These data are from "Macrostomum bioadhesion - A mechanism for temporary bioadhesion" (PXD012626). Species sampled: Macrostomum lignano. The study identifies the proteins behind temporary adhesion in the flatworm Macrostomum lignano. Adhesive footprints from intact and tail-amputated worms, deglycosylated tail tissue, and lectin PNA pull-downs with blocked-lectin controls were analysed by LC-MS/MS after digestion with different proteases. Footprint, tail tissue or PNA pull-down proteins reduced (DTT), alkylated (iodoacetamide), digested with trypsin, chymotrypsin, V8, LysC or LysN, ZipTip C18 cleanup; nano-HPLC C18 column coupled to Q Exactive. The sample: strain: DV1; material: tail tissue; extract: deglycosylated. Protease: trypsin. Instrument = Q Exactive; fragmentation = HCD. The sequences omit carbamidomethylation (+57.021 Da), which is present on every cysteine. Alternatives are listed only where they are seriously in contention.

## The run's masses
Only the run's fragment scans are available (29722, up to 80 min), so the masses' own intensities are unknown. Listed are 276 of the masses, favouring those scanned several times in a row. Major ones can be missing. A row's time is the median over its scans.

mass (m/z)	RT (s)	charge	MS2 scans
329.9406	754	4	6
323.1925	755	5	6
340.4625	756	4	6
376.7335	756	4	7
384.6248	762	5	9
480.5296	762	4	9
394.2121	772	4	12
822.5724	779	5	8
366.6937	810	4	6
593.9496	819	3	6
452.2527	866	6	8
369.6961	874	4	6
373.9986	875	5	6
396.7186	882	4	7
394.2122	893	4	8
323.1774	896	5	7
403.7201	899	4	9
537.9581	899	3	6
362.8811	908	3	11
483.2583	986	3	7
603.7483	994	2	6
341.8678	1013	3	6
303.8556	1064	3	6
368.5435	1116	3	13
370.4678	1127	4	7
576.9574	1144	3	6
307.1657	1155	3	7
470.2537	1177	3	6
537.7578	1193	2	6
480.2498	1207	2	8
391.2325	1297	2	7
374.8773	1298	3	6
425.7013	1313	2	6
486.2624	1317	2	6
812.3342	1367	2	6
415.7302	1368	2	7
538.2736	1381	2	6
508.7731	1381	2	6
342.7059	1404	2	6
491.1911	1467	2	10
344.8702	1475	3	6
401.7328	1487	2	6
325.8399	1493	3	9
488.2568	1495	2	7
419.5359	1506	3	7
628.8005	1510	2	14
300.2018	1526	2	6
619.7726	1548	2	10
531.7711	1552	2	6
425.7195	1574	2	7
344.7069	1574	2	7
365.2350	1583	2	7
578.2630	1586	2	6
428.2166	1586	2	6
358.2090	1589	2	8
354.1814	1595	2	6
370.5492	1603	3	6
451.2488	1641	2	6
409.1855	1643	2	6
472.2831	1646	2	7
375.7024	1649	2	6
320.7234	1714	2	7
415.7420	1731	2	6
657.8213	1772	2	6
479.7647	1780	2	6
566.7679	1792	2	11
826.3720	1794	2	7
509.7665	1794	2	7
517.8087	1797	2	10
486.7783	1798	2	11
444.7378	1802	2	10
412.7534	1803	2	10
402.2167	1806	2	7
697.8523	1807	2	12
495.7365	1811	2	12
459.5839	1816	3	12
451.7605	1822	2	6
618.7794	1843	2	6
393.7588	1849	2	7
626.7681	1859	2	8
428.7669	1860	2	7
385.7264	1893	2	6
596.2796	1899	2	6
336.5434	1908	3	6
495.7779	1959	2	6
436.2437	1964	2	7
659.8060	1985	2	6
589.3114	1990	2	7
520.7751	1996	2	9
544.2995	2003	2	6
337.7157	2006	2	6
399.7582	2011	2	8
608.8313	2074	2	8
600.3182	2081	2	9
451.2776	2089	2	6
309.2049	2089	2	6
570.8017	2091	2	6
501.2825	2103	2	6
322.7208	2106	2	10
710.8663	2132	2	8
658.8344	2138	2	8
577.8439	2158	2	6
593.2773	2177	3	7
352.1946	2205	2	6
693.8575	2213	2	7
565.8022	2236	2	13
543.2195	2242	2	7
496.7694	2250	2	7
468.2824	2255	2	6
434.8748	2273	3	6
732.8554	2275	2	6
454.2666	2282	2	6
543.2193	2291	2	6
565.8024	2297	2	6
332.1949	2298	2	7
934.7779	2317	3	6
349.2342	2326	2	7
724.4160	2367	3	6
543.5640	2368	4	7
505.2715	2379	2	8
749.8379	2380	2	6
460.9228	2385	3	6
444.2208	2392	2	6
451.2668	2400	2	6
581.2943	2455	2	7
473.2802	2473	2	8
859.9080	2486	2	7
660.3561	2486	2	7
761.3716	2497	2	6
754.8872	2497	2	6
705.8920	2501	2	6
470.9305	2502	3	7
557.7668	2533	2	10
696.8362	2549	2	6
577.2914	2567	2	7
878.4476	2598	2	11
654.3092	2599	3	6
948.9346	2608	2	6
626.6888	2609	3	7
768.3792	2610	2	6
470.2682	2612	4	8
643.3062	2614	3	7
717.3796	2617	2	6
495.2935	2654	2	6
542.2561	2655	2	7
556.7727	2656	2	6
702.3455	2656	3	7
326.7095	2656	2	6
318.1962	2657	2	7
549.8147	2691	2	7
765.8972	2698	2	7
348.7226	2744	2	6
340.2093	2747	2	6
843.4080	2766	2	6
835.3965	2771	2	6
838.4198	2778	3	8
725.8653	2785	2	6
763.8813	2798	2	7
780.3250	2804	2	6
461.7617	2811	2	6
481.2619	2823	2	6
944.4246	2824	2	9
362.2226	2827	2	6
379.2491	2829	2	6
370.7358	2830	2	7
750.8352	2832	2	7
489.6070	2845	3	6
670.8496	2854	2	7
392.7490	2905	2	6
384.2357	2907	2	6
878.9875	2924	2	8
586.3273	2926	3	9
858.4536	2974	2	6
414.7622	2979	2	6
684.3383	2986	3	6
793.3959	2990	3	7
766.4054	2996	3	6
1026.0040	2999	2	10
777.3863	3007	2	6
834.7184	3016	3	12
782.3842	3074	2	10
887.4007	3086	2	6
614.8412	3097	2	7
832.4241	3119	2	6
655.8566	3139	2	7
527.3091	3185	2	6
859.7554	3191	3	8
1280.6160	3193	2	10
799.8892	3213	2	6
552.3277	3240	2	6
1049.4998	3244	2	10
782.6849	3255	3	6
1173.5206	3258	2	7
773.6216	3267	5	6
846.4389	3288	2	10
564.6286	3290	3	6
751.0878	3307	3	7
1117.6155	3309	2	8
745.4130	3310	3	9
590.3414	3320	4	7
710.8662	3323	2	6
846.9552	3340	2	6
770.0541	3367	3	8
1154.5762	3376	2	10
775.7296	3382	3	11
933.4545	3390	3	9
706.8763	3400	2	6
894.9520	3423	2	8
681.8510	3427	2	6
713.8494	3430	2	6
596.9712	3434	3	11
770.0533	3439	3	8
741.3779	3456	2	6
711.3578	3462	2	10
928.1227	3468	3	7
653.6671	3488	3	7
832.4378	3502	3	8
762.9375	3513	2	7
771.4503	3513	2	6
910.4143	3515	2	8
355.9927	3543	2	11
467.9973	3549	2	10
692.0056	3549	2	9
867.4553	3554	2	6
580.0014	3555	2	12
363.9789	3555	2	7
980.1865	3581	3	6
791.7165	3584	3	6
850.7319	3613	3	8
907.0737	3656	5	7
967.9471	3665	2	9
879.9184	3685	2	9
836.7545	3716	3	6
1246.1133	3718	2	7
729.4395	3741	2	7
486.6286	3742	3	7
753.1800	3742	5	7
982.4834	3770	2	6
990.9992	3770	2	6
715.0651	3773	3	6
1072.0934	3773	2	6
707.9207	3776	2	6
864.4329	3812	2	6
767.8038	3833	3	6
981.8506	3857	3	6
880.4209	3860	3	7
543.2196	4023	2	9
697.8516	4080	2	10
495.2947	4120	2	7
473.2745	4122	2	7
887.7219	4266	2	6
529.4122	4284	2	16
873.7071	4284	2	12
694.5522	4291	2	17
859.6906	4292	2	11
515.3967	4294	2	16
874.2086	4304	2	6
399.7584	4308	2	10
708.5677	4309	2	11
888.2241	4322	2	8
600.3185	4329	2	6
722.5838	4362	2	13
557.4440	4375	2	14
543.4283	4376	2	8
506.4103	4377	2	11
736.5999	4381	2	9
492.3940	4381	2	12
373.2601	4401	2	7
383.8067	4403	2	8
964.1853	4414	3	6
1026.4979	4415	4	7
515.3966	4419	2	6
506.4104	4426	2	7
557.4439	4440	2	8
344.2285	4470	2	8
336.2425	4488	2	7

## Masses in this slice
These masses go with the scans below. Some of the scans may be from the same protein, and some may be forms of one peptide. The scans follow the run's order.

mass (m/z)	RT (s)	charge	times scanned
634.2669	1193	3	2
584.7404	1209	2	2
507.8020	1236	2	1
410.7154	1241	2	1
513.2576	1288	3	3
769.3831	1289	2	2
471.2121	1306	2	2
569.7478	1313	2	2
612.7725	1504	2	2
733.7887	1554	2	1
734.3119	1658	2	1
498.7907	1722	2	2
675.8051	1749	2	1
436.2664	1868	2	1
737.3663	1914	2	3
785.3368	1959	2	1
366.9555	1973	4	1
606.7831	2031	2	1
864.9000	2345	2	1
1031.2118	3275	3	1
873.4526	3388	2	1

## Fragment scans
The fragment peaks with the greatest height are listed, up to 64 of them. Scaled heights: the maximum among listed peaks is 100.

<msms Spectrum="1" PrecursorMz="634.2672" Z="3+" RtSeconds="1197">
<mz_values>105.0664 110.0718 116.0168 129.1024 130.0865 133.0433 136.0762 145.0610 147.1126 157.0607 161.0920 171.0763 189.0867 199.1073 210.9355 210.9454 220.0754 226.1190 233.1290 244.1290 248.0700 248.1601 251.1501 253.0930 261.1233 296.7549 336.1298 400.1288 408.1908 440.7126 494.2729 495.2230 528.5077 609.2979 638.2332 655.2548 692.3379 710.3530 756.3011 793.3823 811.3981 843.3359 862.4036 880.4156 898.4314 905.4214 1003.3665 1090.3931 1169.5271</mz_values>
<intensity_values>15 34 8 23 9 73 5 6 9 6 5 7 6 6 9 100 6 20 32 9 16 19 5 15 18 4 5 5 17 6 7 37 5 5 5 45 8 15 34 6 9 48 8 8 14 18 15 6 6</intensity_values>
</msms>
Peptide call: GSVIHN(+0.98)TTSCSTCSCTK 0.98
Source protein: SCO-spondin (BOX15_Mlig000138g1, A0A267FNX5)
Annotated peaks: [(147.11, "y1"), (248.16, "y2"), (408.19, "y3"), (495.22, "y4"), (655.25, "y5"), (756.30, "y6"), (843.34, "y7"), (1003.37, "y8"), (1090.39, "y9"), (145.06, "b2"), (244.13, "b3"), (494.27, "b5"), (609.30, "b6"), (710.35, "b7"), (811.40, "b8"), (898.43, "b9"), (129.10, "y1-H2O"), (130.09, "y1-NH3"), (638.23, "y5-NH3"), (226.12, "b3-H2O"), (692.34, "b7-H2O"), (793.38, "b8-H2O"), (880.42, "b9-H2O"), (440.71, "b9-H2O 2+"), (161.09, "internal TS-CO"), (171.08, "internal TS-H2O"), (189.09, "internal TS"), (220.08, "internal SC-CO"), (248.07, "internal SC"), (251.15, "internal IH"), (253.09, "internal HN(+0.98)"), (110.07, "imm H"), (133.04, "imm C(cam)")]

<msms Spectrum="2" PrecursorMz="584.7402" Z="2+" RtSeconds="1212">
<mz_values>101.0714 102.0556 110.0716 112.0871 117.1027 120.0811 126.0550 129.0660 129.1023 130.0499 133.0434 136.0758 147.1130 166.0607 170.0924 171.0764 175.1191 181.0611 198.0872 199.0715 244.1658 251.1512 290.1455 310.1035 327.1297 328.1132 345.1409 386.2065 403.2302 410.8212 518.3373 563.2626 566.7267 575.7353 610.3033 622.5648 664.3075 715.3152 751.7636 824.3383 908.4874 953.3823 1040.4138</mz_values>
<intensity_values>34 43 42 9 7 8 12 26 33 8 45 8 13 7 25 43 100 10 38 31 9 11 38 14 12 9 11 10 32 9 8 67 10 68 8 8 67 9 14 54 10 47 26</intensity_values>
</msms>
Peptide call: QSECTCLDR 0.99
Source protein: SCO-spondin (BOX15_Mlig000138g1, A0A267FNX5)
Annotated peaks: [(175.12, "y1"), (290.15, "y2"), (403.23, "y3"), (563.26, "y4"), (664.31, "y5"), (824.34, "y6"), (953.38, "y7"), (1040.41, "y8"), (345.14, "b3"), (386.21, "y3-NH3"), (198.09, "b2-H2O"), (199.07, "b2-NH3"), (327.13, "b3-H2O"), (328.11, "b3-NH3"), (101.07, "a1"), (575.74, "precursor-H2O 2+"), (102.06, "imm E"), (112.09, "imm R-NH3"), (133.04, "imm C(cam)")]

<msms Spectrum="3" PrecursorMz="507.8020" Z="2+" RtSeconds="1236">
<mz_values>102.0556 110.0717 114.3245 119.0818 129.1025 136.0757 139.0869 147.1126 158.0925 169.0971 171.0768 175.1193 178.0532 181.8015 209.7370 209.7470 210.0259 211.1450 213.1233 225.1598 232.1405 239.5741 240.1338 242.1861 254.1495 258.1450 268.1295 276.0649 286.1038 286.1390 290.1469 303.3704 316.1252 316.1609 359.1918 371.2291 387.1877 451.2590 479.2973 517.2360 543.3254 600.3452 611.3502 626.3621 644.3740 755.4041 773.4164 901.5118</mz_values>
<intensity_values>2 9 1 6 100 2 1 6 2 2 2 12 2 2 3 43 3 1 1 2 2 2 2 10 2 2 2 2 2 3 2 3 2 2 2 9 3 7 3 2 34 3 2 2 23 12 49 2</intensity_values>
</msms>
Peptide call: LKETPITGR 0.99
Source protein: SCO-spondin (BOX15_Mlig000138g1, A0A267FNX5)
Annotated peaks: [(175.12, "y1"), (232.14, "y2"), (543.33, "y5"), (644.37, "y6"), (773.42, "y7"), (901.51, "y8"), (451.26, "y8 2+"), (242.19, "b2"), (371.23, "b3"), (158.09, "y1-NH3"), (316.16, "y3-NH3"), (626.36, "y6-H2O"), (755.40, "y7-H2O"), (225.16, "b2-NH3"), (211.15, "internal PI"), (240.13, "internal KE-H2O"), (258.15, "internal KE"), (359.19, "internal KET"), (102.06, "imm E")]

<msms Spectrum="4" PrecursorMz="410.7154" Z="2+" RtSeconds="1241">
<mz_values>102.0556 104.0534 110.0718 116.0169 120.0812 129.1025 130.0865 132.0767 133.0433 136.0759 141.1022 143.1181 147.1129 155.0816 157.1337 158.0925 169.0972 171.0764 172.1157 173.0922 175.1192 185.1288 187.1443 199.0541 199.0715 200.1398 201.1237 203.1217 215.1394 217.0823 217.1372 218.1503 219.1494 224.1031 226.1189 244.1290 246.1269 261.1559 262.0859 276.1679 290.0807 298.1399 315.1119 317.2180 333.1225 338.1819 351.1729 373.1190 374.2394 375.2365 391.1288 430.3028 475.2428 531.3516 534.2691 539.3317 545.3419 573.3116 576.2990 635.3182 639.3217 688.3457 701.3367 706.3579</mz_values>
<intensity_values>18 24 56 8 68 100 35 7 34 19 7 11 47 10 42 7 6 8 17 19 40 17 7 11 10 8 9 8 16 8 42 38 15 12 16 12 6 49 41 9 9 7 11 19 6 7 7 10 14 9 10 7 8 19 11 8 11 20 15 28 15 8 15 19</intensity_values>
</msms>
Peptide call: CETLVAK 0.99
Source protein: Uncharacterized protein (BOX15_Mlig033288g1, A0A267GT39)
Annotated peaks: [(147.11, "y1"), (218.15, "y2"), (317.22, "y3"), (430.30, "y4"), (531.35, "y5"), (290.08, "b2"), (391.13, "b3"), (129.10, "y1-H2O"), (130.09, "y1-NH3"), (200.14, "y2-H2O"), (201.12, "y2-NH3"), (373.12, "b3-H2O"), (133.04, "a1"), (262.09, "a2"), (102.06, "imm E")]

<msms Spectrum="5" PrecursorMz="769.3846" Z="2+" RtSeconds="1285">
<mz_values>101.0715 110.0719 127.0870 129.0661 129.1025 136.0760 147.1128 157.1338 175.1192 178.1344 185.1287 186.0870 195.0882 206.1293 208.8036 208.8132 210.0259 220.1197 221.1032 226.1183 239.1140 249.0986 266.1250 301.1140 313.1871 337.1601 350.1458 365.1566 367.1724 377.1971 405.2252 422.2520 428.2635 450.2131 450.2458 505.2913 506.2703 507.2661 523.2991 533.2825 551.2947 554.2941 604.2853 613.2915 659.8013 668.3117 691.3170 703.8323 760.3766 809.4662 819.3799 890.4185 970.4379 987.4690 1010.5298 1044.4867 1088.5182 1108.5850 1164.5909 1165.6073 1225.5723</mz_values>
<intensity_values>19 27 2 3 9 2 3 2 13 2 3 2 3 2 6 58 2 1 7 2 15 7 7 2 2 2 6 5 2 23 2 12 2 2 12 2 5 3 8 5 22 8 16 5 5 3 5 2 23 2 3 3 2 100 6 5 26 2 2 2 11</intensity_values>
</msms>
Peptide call: LAQHTPAQQADAMR 0.99
Source protein: Uncharacterized protein (BOX15_Mlig033288g1, A0A267GT39)
Annotated peaks: [(175.12, "y1"), (377.20, "y3"), (691.32, "y6"), (819.38, "y7"), (890.42, "y8"), (987.47, "y9"), (1088.52, "y10"), (1225.57, "y11"), (613.29, "y11 2+"), (185.13, "b2"), (313.19, "b3"), (450.25, "b4"), (551.29, "b5"), (970.44, "y9-NH3"), (604.29, "y11-H2O 2+"), (668.31, "y12-H2O 2+"), (703.83, "y13-H2O 2+"), (533.28, "b5-H2O"), (157.13, "a2"), (422.25, "a4"), (523.30, "a5"), (760.38, "precursor-H2O 2+"), (221.10, "internal HT-H2O"), (239.11, "internal HT"), (266.13, "internal QH"), (337.16, "internal AQH"), (367.17, "internal QHT"), (101.07, "imm Q"), (110.07, "imm H")]

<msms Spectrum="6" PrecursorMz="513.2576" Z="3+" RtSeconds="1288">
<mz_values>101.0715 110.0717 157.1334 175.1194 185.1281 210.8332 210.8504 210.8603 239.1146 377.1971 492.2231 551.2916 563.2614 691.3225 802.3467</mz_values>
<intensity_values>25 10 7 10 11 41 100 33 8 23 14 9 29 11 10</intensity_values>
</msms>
Same neutral mass as scan 5, at another charge and at about the same time. Shared peaks include that scan's b2, b5, y1, y3 and y6.
Peptide call: LAQHTPAQQADAMR 0.99
Source protein: Uncharacterized protein (BOX15_Mlig033288g1, A0A267GT39)
Annotated peaks: [(175.12, "y1"), (377.20, "y3"), (492.22, "y4"), (563.26, "y5"), (691.32, "y6"), (185.13, "b2"), (551.29, "b5"), (802.35, "y7-NH3"), (157.13, "a2"), (101.07, "imm Q"), (110.07, "imm H")]

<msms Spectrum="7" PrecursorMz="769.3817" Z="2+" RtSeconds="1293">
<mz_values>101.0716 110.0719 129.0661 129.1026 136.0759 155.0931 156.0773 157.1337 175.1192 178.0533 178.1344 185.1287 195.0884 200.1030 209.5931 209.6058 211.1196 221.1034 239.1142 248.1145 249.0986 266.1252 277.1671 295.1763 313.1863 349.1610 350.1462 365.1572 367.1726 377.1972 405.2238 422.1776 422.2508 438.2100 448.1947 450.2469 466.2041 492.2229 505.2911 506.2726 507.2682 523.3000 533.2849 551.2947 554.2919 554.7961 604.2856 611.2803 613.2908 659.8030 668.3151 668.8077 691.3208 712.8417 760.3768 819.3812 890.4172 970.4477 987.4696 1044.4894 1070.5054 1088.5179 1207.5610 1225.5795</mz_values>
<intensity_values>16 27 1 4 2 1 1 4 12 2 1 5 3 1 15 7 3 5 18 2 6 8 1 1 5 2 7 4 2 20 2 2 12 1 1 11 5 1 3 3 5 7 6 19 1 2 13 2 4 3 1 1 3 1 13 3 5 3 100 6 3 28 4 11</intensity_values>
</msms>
Same neutral mass as scan 6, at another charge and at about the same time. Recurring here: that scan's b2, b5, y1, y3, y4 and y6.
Peptide call: LAQHTPAQQADAMR 0.99
Source protein: Uncharacterized protein (BOX15_Mlig033288g1, A0A267GT39)
Annotated peaks: [(175.12, "y1"), (377.20, "y3"), (492.22, "y4"), (691.32, "y6"), (819.38, "y7"), (890.42, "y8"), (987.47, "y9"), (1088.52, "y10"), (1225.58, "y11"), (613.29, "y11 2+"), (712.84, "y13 2+"), (185.13, "b2"), (313.19, "b3"), (450.25, "b4"), (551.29, "b5"), (970.45, "y9-NH3"), (1070.51, "y10-H2O"), (1207.56, "y11-H2O"), (604.29, "y11-H2O 2+"), (668.32, "y12-H2O 2+"), (668.81, "y12-NH3 2+"), (295.18, "b3-H2O"), (533.28, "b5-H2O"), (157.13, "a2"), (422.25, "a4"), (523.30, "a5"), (760.38, "precursor-H2O 2+"), (200.10, "internal AQ"), (211.12, "internal HT-CO"), (221.10, "internal HT-H2O"), (239.11, "internal HT"), (266.13, "internal QH"), (349.16, "internal QHT-H2O"), (367.17, "internal QHT"), (438.21, "internal AQHT"), (611.28, "internal PAQQAD"), (101.07, "imm Q"), (110.07, "imm H")]

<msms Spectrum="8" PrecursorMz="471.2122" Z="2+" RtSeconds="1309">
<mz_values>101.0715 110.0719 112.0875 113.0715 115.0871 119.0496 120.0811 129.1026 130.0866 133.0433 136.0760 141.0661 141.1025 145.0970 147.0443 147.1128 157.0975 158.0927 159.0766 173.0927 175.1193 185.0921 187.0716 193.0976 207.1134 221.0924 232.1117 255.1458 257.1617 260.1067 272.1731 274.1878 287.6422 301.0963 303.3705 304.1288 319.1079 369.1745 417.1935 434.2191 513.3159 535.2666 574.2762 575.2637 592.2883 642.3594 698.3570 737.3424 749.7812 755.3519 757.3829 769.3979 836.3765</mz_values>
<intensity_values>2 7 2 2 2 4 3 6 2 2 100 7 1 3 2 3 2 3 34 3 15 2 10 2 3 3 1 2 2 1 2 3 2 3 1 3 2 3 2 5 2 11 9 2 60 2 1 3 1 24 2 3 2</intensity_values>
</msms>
Peptide call: DAYGTCVR 0.99
Source protein: SCO-spondin (BOX15_Mlig000138g1, A0A267FNX5)
Annotated peaks: [(175.12, "y1"), (274.19, "y2"), (434.22, "y3"), (535.27, "y4"), (592.29, "y5"), (755.35, "y6"), (187.07, "b2"), (158.09, "y1-NH3"), (257.16, "y2-NH3"), (417.19, "y3-NH3"), (574.28, "y5-H2O"), (575.26, "y5-NH3"), (287.64, "y5-H2O 2+"), (737.34, "y6-H2O"), (369.17, "y6-H2O 2+"), (159.08, "a2"), (193.10, "internal YG-CO"), (221.09, "internal YG"), (232.11, "internal CV-CO"), (260.11, "internal CV"), (301.10, "internal GTC-H2O"), (319.11, "internal GTC"), (112.09, "imm R-NH3"), (133.04, "imm C(cam)"), (136.08, "imm Y")]

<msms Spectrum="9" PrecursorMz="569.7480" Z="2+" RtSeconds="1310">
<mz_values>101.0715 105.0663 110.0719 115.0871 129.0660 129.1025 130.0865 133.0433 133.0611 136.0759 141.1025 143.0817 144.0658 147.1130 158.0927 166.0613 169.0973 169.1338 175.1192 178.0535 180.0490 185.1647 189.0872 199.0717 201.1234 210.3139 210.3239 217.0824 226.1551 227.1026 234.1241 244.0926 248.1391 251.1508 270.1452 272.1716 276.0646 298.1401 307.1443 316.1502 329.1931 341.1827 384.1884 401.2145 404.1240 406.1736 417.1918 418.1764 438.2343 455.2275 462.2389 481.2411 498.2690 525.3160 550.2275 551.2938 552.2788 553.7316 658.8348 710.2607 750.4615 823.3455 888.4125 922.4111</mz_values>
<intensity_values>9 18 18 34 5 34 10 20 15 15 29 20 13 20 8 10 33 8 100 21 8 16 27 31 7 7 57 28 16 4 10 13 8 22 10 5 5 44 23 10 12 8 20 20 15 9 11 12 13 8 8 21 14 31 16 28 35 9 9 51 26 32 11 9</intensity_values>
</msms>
Peptide call: DTVICDQCK 0.99
Source protein: SCO-spondin (BOX15_Mlig000138g1, A0A267FNX5)
Annotated peaks: [(147.11, "y1"), (307.14, "y2"), (550.23, "y4"), (710.26, "y5"), (823.35, "y6"), (922.41, "y7"), (217.08, "b2"), (316.15, "b3"), (129.10, "y1-H2O"), (130.09, "y1-NH3"), (417.19, "y3-H2O"), (418.18, "y3-NH3"), (199.07, "b2-H2O"), (298.14, "b3-H2O"), (189.09, "a2"), (404.12, "internal CDQ"), (101.07, "imm Q"), (133.04, "imm C(cam)")]

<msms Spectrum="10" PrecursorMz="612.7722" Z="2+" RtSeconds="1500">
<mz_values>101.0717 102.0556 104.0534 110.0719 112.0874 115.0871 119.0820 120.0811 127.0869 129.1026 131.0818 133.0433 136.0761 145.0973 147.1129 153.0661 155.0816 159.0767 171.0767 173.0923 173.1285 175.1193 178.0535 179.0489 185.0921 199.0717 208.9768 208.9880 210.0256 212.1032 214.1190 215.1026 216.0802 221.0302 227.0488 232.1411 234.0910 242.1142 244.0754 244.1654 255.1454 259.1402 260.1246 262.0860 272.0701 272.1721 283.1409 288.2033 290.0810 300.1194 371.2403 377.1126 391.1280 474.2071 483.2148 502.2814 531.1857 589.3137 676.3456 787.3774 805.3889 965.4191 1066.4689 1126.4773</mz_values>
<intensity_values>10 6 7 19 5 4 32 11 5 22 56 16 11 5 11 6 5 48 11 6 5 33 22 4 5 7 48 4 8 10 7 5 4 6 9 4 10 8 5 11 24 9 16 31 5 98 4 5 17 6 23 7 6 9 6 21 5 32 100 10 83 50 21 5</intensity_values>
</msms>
Peptide call: SATCESSMVPR 0.99
Source protein: SCO-spondin (BOX15_Mlig000138g1, A0A267FNX5)
Annotated peaks: [(175.12, "y1"), (272.17, "y2"), (371.24, "y3"), (502.28, "y4"), (589.31, "y5"), (676.35, "y6"), (805.39, "y7"), (965.42, "y8"), (483.21, "y8 2+"), (1066.47, "y9"), (159.08, "b2"), (260.12, "b3"), (255.15, "y2-NH3"), (787.38, "y7-H2O"), (474.21, "y8-H2O 2+"), (242.11, "b3-H2O"), (531.19, "b5-H2O"), (131.08, "a2"), (145.10, "internal AT-CO"), (155.08, "internal AT-H2O"), (173.09, "internal AT"), (234.09, "internal TC-CO"), (244.08, "internal TC-H2O"), (262.09, "internal TC"), (272.07, "internal CE-H2O"), (290.08, "internal CE"), (377.11, "internal CES"), (391.13, "internal TCE"), (102.06, "imm E"), (104.05, "imm M"), (112.09, "imm R-NH3"), (133.04, "imm C(cam)")]

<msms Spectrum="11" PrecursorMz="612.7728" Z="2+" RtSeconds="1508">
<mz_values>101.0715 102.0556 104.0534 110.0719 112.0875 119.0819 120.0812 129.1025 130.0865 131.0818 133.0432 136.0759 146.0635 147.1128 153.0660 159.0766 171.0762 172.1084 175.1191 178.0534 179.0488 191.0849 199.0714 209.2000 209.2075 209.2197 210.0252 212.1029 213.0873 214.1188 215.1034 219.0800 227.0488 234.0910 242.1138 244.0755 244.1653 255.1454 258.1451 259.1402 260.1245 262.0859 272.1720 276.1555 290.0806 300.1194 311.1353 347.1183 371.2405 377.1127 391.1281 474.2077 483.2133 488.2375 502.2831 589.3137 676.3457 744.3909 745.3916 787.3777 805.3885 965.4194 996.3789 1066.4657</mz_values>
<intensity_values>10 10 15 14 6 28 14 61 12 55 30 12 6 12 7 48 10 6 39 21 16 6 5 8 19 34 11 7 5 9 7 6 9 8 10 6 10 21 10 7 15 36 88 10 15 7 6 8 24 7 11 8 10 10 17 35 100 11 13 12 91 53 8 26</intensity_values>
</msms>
The same precursor as scan 10 and at about the same time. Shared peaks include that scan's y3, y4, y5, y6, y7, y8, y8 2+ and y9.
Peptide call: SATCESSMVPR 0.99
Source protein: SCO-spondin (BOX15_Mlig000138g1, A0A267FNX5)
Annotated peaks: [(175.12, "y1"), (272.17, "y2"), (371.24, "y3"), (502.28, "y4"), (589.31, "y5"), (676.35, "y6"), (805.39, "y7"), (965.42, "y8"), (483.21, "y8 2+"), (1066.47, "y9"), (159.08, "b2"), (260.12, "b3"), (255.15, "y2-NH3"), (787.38, "y7-H2O"), (474.21, "y8-H2O 2+"), (242.11, "b3-H2O"), (131.08, "a2"), (191.08, "internal SM-CO"), (219.08, "internal SM"), (234.09, "internal TC-CO"), (244.08, "internal TC-H2O"), (262.09, "internal TC"), (290.08, "internal CE"), (377.11, "internal CES"), (391.13, "internal TCE"), (102.06, "imm E"), (104.05, "imm M"), (112.09, "imm R-NH3"), (133.04, "imm C(cam)")]

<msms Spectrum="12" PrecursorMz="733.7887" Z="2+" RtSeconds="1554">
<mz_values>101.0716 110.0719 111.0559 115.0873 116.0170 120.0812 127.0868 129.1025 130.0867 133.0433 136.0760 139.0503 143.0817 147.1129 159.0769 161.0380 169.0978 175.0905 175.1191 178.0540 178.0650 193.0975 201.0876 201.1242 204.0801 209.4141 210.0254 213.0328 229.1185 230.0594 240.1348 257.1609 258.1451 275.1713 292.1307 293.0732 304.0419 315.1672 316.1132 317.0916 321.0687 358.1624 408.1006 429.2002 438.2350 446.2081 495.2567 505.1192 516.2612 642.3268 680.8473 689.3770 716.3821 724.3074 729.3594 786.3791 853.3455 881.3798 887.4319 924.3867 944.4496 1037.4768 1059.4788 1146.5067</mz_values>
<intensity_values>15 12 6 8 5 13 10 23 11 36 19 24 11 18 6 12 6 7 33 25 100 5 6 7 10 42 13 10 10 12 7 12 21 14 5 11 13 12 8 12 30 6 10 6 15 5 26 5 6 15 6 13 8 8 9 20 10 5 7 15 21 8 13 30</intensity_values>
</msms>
Peptide call: CCSDGTGSFGYQK 0.99
Source protein: SCO-spondin (BOX15_Mlig000138g1, A0A267FNX5)
Annotated peaks: [(147.11, "y1"), (275.17, "y2"), (438.24, "y3"), (495.26, "y4"), (642.33, "y5"), (729.36, "y6"), (786.38, "y7"), (887.43, "y8"), (944.45, "y9"), (1059.48, "y10"), (1146.51, "y11"), (321.07, "b2"), (408.10, "b3"), (129.10, "y1-H2O"), (130.09, "y1-NH3"), (257.16, "y2-H2O"), (258.15, "y2-NH3"), (505.12, "b4-H2O"), (133.04, "a1"), (293.07, "a2"), (292.13, "internal GSF"), (101.07, "imm Q"), (120.08, "imm F"), (136.08, "imm Y")]

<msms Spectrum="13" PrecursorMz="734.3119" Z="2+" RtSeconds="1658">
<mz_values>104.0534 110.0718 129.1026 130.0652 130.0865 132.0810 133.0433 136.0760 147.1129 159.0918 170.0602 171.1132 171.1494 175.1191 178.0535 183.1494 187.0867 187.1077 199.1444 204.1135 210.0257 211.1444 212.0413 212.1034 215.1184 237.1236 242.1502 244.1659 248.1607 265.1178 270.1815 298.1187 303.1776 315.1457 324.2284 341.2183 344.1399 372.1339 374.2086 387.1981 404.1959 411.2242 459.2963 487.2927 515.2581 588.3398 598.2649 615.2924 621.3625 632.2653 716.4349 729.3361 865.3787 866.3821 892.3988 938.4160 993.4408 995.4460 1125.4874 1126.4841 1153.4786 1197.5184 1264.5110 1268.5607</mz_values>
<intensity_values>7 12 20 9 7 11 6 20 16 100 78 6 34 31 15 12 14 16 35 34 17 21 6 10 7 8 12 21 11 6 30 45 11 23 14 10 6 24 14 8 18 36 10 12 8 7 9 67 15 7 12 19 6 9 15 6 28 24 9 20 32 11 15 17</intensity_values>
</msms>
Peptide call: WQCTYNPNCPK 0.99
Source protein: SCO-spondin (BOX15_Mlig000138g1, A0A267FNX5)
Annotated peaks: [(147.11, "y1"), (244.17, "y2"), (404.20, "y3"), (615.29, "y5"), (729.34, "y6"), (892.40, "y7"), (993.44, "y8"), (1153.48, "y9"), (315.15, "b2"), (129.10, "y1-H2O"), (130.09, "y1-NH3"), (598.26, "y5-NH3"), (1264.51, "y10-NH3"), (632.27, "y10-H2O 2+"), (298.12, "b2-NH3"), (372.13, "internal PNC"), (133.04, "imm C(cam)"), (136.08, "imm Y"), (159.09, "imm W")]
Probable co-eluting peptide: VVAAMGASYNNPDR (2+, m/z 732.85): y1 175.12, b2 199.14, b3 270.18, b4 341.22, y3 387.20, y7 865.38

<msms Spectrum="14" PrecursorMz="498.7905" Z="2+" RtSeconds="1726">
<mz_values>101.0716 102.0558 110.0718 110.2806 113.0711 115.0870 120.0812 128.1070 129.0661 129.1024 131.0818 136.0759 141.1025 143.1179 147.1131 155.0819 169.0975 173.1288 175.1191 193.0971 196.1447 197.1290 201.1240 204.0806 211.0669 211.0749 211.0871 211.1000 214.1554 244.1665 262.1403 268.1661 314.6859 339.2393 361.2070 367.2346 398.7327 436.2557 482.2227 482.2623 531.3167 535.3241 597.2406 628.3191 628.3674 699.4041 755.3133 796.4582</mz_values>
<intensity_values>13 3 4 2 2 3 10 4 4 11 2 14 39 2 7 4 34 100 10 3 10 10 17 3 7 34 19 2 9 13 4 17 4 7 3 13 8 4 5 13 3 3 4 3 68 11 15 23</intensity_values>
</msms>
Peptide call: TVPAPGLVDK 0.99
Source protein: Uncharacterized protein (BOX15_Mlig033288g1, A0A267GT39)
Annotated peaks: [(147.11, "y1"), (262.14, "y2"), (361.21, "y3"), (531.32, "y5"), (628.37, "y6"), (314.69, "y6 2+"), (699.40, "y7"), (796.46, "y8"), (398.73, "y8 2+"), (201.12, "b2"), (129.10, "y1-H2O"), (173.13, "a2"), (141.10, "internal PA-CO"), (155.08, "internal PG"), (169.10, "internal PA"), (197.13, "internal VP"), (268.17, "internal VPA"), (367.23, "internal PGLV"), (436.26, "internal PAPGL"), (482.26, "internal PGLVD"), (535.32, "internal PAPGLV")]

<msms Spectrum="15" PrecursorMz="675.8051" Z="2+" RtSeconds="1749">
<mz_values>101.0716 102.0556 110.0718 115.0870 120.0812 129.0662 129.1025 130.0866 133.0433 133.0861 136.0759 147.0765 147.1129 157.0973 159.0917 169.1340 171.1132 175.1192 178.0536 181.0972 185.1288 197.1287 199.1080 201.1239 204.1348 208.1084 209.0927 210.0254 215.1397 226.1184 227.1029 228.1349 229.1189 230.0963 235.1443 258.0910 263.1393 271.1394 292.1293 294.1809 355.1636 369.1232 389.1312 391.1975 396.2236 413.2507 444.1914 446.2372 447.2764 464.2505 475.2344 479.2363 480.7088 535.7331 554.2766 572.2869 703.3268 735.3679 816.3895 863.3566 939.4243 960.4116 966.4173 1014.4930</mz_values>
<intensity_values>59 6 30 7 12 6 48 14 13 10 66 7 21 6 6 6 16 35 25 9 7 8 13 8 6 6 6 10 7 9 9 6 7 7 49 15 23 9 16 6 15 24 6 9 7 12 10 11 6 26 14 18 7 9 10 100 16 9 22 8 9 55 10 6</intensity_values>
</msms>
Peptide call: VYQPCMPPCAK 0.99
Source protein: SCO-spondin (BOX15_Mlig000138g1, A0A267FNX5)
Annotated peaks: [(147.11, "y1"), (475.23, "y4"), (572.29, "y5"), (703.33, "y6"), (863.36, "y7"), (960.41, "y8"), (480.71, "y8 2+"), (263.14, "b2"), (391.20, "b3"), (129.10, "y1-H2O"), (130.09, "y1-NH3"), (201.12, "y2-NH3"), (235.14, "a2"), (389.13, "internal PCM"), (101.07, "imm Q"), (133.04, "imm C(cam)"), (136.08, "imm Y")]

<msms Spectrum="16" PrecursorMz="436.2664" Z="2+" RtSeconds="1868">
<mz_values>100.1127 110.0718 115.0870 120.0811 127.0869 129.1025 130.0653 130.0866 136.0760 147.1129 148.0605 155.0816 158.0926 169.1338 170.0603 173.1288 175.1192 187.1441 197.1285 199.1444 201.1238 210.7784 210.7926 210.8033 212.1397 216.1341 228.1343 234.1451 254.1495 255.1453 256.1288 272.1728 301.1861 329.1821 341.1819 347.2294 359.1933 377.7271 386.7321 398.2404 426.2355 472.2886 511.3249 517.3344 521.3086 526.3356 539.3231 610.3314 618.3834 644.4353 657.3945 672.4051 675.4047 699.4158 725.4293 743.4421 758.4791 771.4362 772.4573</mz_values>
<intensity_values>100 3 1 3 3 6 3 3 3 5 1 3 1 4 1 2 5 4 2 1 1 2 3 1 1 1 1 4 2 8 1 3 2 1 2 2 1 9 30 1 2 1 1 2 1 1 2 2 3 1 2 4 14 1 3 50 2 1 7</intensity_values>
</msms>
Peptide call: VPGTGLLSK 0.99
Source protein: Uncharacterized protein (BOX15_Mlig033288g1, A0A267GT39)
Annotated peaks: [(147.11, "y1"), (234.15, "y2"), (347.23, "y3"), (517.33, "y5"), (618.38, "y6"), (675.40, "y7"), (772.46, "y8"), (386.73, "y8 2+"), (197.13, "b2"), (254.15, "b3"), (129.10, "y1-H2O"), (130.09, "y1-NH3"), (216.13, "y2-H2O"), (657.39, "y7-H2O"), (377.73, "y8-H2O 2+"), (169.13, "a2"), (256.13, "internal PGT"), (329.18, "internal GTGL"), (426.24, "internal PGTGL"), (539.32, "internal PGTGLL")]

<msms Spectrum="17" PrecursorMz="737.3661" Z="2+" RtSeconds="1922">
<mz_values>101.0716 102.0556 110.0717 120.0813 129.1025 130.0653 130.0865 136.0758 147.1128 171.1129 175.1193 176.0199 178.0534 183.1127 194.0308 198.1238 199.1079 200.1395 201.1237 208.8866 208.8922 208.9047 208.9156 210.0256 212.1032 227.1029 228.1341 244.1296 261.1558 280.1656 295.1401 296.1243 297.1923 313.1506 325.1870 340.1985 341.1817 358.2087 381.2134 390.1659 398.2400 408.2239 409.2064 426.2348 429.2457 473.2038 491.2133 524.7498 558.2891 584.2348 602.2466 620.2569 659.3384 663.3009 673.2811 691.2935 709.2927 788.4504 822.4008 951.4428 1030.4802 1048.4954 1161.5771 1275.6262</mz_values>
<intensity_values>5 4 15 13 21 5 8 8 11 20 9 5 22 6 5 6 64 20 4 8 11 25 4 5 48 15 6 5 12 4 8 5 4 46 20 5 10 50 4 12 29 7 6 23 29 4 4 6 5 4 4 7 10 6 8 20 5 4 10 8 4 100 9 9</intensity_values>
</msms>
Peptide call: TPNLPEYTEAPNK 0.99
Source protein: Uncharacterized protein (BOX15_Mlig033288g1, A0A267GT39)
Annotated peaks: [(147.11, "y1"), (261.16, "y2"), (358.21, "y3"), (429.25, "y4"), (558.29, "y5"), (659.34, "y6"), (822.40, "y7"), (951.44, "y8"), (1048.50, "y9"), (524.75, "y9 2+"), (1161.58, "y10"), (1275.63, "y11"), (199.11, "b2"), (313.15, "b3"), (426.23, "b4"), (129.10, "y1-H2O"), (130.09, "y1-NH3"), (244.13, "y2-NH3"), (340.20, "y3-H2O"), (341.18, "y3-NH3"), (1030.48, "y9-H2O"), (295.14, "b3-H2O"), (296.12, "b3-NH3"), (408.22, "b4-H2O"), (409.21, "b4-NH3"), (171.11, "a2"), (398.24, "a4"), (200.14, "internal NL-CO"), (212.10, "internal PN"), (227.10, "internal PE"), (228.13, "internal NL"), (325.19, "internal PNL"), (390.17, "internal PEY"), (491.21, "internal PEYT"), (620.26, "internal PEYTE"), (691.29, "internal PEYTEA"), (102.06, "imm E"), (136.08, "imm Y")]

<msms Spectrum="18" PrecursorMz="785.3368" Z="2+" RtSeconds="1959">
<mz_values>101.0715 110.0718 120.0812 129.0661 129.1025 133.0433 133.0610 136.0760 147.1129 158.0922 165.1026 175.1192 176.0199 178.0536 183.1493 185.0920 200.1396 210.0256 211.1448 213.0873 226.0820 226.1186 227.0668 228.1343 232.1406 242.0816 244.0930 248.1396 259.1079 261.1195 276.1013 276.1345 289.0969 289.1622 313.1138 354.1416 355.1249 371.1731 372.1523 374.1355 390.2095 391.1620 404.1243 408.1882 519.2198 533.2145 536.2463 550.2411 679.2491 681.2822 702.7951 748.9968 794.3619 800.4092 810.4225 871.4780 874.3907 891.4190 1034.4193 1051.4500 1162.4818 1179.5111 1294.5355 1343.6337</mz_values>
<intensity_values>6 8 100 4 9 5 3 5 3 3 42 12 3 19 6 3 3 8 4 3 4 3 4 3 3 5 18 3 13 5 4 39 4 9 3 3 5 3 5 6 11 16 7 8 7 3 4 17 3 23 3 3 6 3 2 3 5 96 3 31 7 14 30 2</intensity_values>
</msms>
Peptide call: FQDQCPIMCTGGR 0.99
Source protein: SCO-spondin (BOX15_Mlig000138g1, A0A267FNX5)
Annotated peaks: [(175.12, "y1"), (232.14, "y2"), (289.16, "y3"), (390.21, "y4"), (550.24, "y5"), (681.28, "y6"), (794.36, "y7"), (891.42, "y8"), (1051.45, "y9"), (1179.51, "y10"), (1294.54, "y11"), (276.13, "b2"), (391.16, "b3"), (519.22, "b4"), (679.25, "b5"), (158.09, "y1-NH3"), (533.21, "y5-NH3"), (874.39, "y8-NH3"), (1034.42, "y9-NH3"), (1162.48, "y10-NH3"), (702.80, "y12-H2O 2+"), (259.11, "b2-NH3"), (374.14, "b3-NH3"), (248.14, "a2"), (183.15, "internal PI-CO"), (211.14, "internal PI"), (244.09, "internal QD"), (289.10, "internal QC"), (371.17, "internal CPI"), (372.15, "internal QDQ"), (404.12, "internal DQC"), (101.07, "imm Q"), (120.08, "imm F"), (133.04, "imm C(cam)")]

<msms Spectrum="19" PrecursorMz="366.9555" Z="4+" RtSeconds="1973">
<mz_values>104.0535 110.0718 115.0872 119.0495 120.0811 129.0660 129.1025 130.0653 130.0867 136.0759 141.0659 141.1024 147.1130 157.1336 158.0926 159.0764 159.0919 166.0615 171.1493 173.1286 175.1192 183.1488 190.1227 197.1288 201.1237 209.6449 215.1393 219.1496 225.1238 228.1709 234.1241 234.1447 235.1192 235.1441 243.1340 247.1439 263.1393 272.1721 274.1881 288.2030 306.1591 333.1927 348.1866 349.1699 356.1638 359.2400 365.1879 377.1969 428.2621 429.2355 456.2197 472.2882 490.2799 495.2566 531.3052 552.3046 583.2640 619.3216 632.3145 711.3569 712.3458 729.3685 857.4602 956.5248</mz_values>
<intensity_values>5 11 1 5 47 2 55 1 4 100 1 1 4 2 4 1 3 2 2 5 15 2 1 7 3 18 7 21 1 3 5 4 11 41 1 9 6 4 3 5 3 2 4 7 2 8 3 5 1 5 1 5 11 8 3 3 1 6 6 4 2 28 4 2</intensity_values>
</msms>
Peptide call: VYVFVKPHFNSK 0.99
Source protein: SCO-spondin (BOX15_Mlig000138g1, A0A267FNX5)
Annotated peaks: [(147.11, "y1"), (234.14, "y2"), (348.19, "y3"), (495.26, "y4"), (632.31, "y5"), (729.37, "y6"), (365.19, "y6 2+"), (857.46, "y7"), (429.24, "y7 2+"), (956.52, "y8"), (552.30, "y9 2+"), (263.14, "b2"), (129.10, "y1-H2O"), (130.09, "y1-NH3"), (711.36, "y6-H2O"), (712.35, "y6-NH3"), (235.14, "a2"), (219.15, "internal VF-CO"), (228.17, "internal VK"), (235.12, "internal PH"), (247.14, "internal VF"), (583.26, "internal PHFNS"), (110.07, "imm H"), (120.08, "imm F"), (136.08, "imm Y")]

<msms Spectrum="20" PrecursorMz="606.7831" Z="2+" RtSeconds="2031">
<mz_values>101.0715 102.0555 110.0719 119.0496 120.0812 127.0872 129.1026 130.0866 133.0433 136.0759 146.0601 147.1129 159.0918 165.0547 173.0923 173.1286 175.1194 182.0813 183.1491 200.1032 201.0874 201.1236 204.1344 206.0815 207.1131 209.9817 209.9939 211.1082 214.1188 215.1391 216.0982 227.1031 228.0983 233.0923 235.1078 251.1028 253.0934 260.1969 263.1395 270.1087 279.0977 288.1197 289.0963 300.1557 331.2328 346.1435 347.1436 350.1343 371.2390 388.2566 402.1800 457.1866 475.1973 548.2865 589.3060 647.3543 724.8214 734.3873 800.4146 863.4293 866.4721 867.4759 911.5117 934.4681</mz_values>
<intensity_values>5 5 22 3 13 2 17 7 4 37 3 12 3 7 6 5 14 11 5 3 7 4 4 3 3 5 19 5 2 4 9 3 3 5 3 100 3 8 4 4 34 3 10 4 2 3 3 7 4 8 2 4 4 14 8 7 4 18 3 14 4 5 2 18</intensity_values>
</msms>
Peptide call: DYAESVCGAIK 0.99
Source protein: SCO-spondin (BOX15_Mlig000138g1, A0A267FNX5)
Annotated peaks: [(147.11, "y1"), (260.20, "y2"), (331.23, "y3"), (388.26, "y4"), (548.29, "y5"), (647.35, "y6"), (734.39, "y7"), (863.43, "y8"), (934.47, "y9"), (279.10, "b2"), (350.13, "b3"), (129.10, "y1-H2O"), (130.09, "y1-NH3"), (251.10, "a2"), (173.09, "internal AE-CO"), (201.09, "internal AE"), (207.11, "internal YA-CO"), (235.11, "internal YA"), (270.11, "internal AES-H2O"), (288.12, "internal AES"), (289.10, "internal CGA"), (402.18, "internal CGAI"), (102.06, "imm E"), (133.04, "imm C(cam)"), (136.08, "imm Y")]

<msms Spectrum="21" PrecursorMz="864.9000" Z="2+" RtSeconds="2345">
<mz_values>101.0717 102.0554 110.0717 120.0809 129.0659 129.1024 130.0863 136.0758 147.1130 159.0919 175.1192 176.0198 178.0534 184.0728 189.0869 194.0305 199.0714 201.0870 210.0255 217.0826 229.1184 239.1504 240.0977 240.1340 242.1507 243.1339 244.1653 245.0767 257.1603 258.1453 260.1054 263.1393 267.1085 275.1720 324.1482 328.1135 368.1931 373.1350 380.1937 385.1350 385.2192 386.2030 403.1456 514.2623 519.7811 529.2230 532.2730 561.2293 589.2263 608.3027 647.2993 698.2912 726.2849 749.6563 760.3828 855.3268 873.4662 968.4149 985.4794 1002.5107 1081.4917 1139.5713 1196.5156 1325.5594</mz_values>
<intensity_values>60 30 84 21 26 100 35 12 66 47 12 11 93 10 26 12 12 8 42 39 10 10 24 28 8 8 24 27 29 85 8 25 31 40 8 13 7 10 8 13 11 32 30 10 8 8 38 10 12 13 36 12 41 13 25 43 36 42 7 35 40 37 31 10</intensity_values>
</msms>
Peptide call: DTEGWHELIDEQQK as its M+1 isotope 0.99
Source protein: Uncharacterized protein (BOX15_Mlig033288g1, A0A267GT39)
Annotated peaks: [(147.11, "y1"), (275.17, "y2"), (532.27, "y4"), (647.30, "y5"), (760.38, "y6"), (873.47, "y7"), (1002.51, "y8"), (1139.57, "y9"), (217.08, "b2"), (403.15, "b4"), (589.23, "b5"), (726.28, "b6"), (855.33, "b7"), (968.41, "b8"), (1081.49, "b9"), (1196.52, "b10"), (1325.56, "b11"), (129.10, "y1-H2O"), (130.09, "y1-NH3"), (257.16, "y2-H2O"), (258.15, "y2-NH3"), (385.22, "y3-H2O"), (386.20, "y3-NH3"), (514.26, "y4-H2O"), (985.48, "y8-NH3"), (199.07, "b2-H2O"), (328.11, "b3-H2O"), (385.14, "b4-H2O"), (189.09, "a2"), (561.23, "a5"), (698.29, "a6"), (229.12, "internal ID"), (243.13, "internal EL"), (245.08, "internal DE"), (267.11, "internal HE"), (324.15, "internal WH"), (373.14, "internal DEQ"), (380.19, "internal HEL"), (101.07, "imm Q"), (102.06, "imm E"), (110.07, "imm H"), (159.09, "imm W")]

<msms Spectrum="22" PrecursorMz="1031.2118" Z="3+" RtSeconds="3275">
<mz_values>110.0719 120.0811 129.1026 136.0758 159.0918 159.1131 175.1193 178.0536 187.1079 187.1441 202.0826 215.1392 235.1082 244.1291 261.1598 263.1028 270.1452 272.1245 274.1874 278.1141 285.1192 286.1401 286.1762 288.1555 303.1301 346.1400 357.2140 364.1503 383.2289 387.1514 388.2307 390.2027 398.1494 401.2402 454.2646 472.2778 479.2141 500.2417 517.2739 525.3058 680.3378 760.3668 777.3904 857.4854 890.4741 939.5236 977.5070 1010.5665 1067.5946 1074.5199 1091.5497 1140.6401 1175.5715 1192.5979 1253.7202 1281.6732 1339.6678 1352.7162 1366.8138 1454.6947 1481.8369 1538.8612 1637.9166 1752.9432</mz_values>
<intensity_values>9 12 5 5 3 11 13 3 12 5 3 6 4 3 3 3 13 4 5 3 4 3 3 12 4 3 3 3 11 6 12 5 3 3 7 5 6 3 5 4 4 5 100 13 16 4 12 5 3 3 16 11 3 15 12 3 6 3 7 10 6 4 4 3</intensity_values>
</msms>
Peptide call: SVTLAAGTRPSVIIDGVDFTNSLPYENVR 0.99
Source protein: SCO-spondin (BOX15_Mlig000138g1, A0A267FNX5)
Annotated peaks: [(175.12, "y1"), (274.19, "y2"), (388.23, "y3"), (517.27, "y4"), (680.34, "y5"), (777.39, "y6"), (890.47, "y7"), (977.51, "y8"), (1091.55, "y9"), (1192.60, "y10"), (1339.67, "y11"), (1454.69, "y12"), (187.11, "b2"), (288.16, "b3"), (401.24, "b4"), (472.28, "b5"), (857.49, "b9"), (1140.64, "b12"), (1253.72, "b13"), (1366.81, "b14"), (1481.84, "b15"), (1538.86, "b16"), (1637.92, "b17"), (1752.94, "b18"), (760.37, "y6-NH3"), (1074.52, "y9-NH3"), (1175.57, "y10-NH3"), (270.15, "b3-H2O"), (383.23, "b4-H2O"), (454.26, "b5-H2O"), (525.31, "b6-H2O"), (159.11, "a2"), (187.14, "internal TL-CO"), (202.08, "internal NS"), (215.14, "internal TL"), (235.11, "internal DF-CO"), (263.10, "internal DF"), (272.12, "internal DGV"), (285.12, "internal TNS-H2O"), (286.14, "internal IDG"), (286.18, "internal TLA"), (303.13, "internal TNS"), (346.14, "internal DFT-H2O"), (357.21, "internal TLAA"), (364.15, "internal DFT"), (387.15, "internal DGVD"), (120.08, "imm F"), (136.08, "imm Y")]

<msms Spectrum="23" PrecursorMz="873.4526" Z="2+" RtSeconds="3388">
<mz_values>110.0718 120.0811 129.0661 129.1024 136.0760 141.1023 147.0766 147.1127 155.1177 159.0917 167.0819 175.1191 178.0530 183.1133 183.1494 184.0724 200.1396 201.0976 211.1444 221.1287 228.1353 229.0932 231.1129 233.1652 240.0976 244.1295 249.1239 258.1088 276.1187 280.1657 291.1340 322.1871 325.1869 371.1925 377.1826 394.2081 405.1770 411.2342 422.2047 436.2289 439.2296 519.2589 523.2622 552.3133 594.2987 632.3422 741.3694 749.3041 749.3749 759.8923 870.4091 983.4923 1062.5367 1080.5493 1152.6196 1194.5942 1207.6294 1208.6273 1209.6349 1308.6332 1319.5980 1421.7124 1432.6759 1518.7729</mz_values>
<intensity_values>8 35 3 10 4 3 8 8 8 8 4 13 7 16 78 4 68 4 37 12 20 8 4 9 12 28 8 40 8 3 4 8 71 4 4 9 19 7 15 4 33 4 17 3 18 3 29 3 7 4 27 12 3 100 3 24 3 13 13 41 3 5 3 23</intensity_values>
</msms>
Peptide call: NLPINNPIEFASNFR 0.99
Source protein: SCO-spondin (BOX15_Mlig000138g1, A0A267FNX5)
Annotated peaks: [(175.12, "y1"), (322.19, "y2"), (436.23, "y3"), (523.26, "y4"), (594.30, "y5"), (741.37, "y6"), (870.41, "y7"), (983.49, "y8"), (1080.55, "y9"), (1194.59, "y10"), (1308.63, "y11"), (1421.71, "y12"), (1518.77, "y13"), (759.89, "y13 2+"), (228.14, "b2"), (325.19, "b3"), (552.31, "b5"), (1152.62, "b10"), (1062.54, "y9-H2O"), (200.14, "a2"), (183.15, "internal LP-CO"), (201.10, "internal NN-CO"), (211.14, "internal LP"), (229.09, "internal NN"), (439.23, "internal PINN"), (120.08, "imm F")]

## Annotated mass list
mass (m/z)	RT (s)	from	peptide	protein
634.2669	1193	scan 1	GSVIHN(+0.98)TTSCSTCSCTK	SCO-spondin (A0A267FNX5)
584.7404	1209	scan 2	QSECTCLDR	SCO-spondin (A0A267FNX5)
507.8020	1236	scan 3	LKETPITGR	SCO-spondin (A0A267FNX5)
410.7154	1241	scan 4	CETLVAK	Uncharacterized protein (A0A267GT39)
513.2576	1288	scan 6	LAQHTPAQQADAMR	Uncharacterized protein (A0A267GT39)
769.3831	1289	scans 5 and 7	LAQHTPAQQADAMR	Uncharacterized protein (A0A267GT39)
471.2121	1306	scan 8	DAYGTCVR	SCO-spondin (A0A267FNX5)
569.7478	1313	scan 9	DTVICDQCK	SCO-spondin (A0A267FNX5)
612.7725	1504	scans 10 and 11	SATCESSMVPR	SCO-spondin (A0A267FNX5)
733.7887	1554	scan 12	CCSDGTGSFGYQK	SCO-spondin (A0A267FNX5)
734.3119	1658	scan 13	WQCTYNPNCPK	SCO-spondin (A0A267FNX5)
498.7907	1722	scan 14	TVPAPGLVDK	Uncharacterized protein (A0A267GT39)
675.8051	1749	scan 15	VYQPCMPPCAK	SCO-spondin (A0A267FNX5)
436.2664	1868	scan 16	VPGTGLLSK	Uncharacterized protein (A0A267GT39)
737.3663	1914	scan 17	TPNLPEYTEAPNK	Uncharacterized protein (A0A267GT39)
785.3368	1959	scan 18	FQDQCPIMCTGGR	SCO-spondin (A0A267FNX5)
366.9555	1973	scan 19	VYVFVKPHFNSK	SCO-spondin (A0A267FNX5)
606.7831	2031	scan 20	DYAESVCGAIK	SCO-spondin (A0A267FNX5)
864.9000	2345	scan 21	DTEGWHELIDEQQK as its M+1 isotope	Uncharacterized protein (A0A267GT39)
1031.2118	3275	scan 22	SVTLAAGTRPSVIIDGVDFTNSLPYENVR	SCO-spondin (A0A267FNX5)
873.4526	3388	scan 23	NLPINNPIEFASNFR	SCO-spondin (A0A267FNX5)

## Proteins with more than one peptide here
- Scans 1, 2, 3, 8, 9, 10, 11, 12, 13, 15, 18, 19, 20, 22 and 23: 14 peptides of SCO-spondin (BOX15_Mlig000138g1, A0A267FNX5). These scans cover residues 41-49, 218-230, 557-567, 616-626, 708-736, 963-979, 1231-1242, 1262-1276, 1308-1318, 1381-1404, 1457-1473 and 1657-1665 of its 5093 residues.
- Scans 4, 5, 6, 7, 14, 16, 17 and 21: 6 peptides of Uncharacterized protein (BOX15_Mlig033288g1, A0A267GT39). These scans cover residues 17-30, 36-42, 61-70, 85-98, 159-171 and 174-182 of its 183 residues.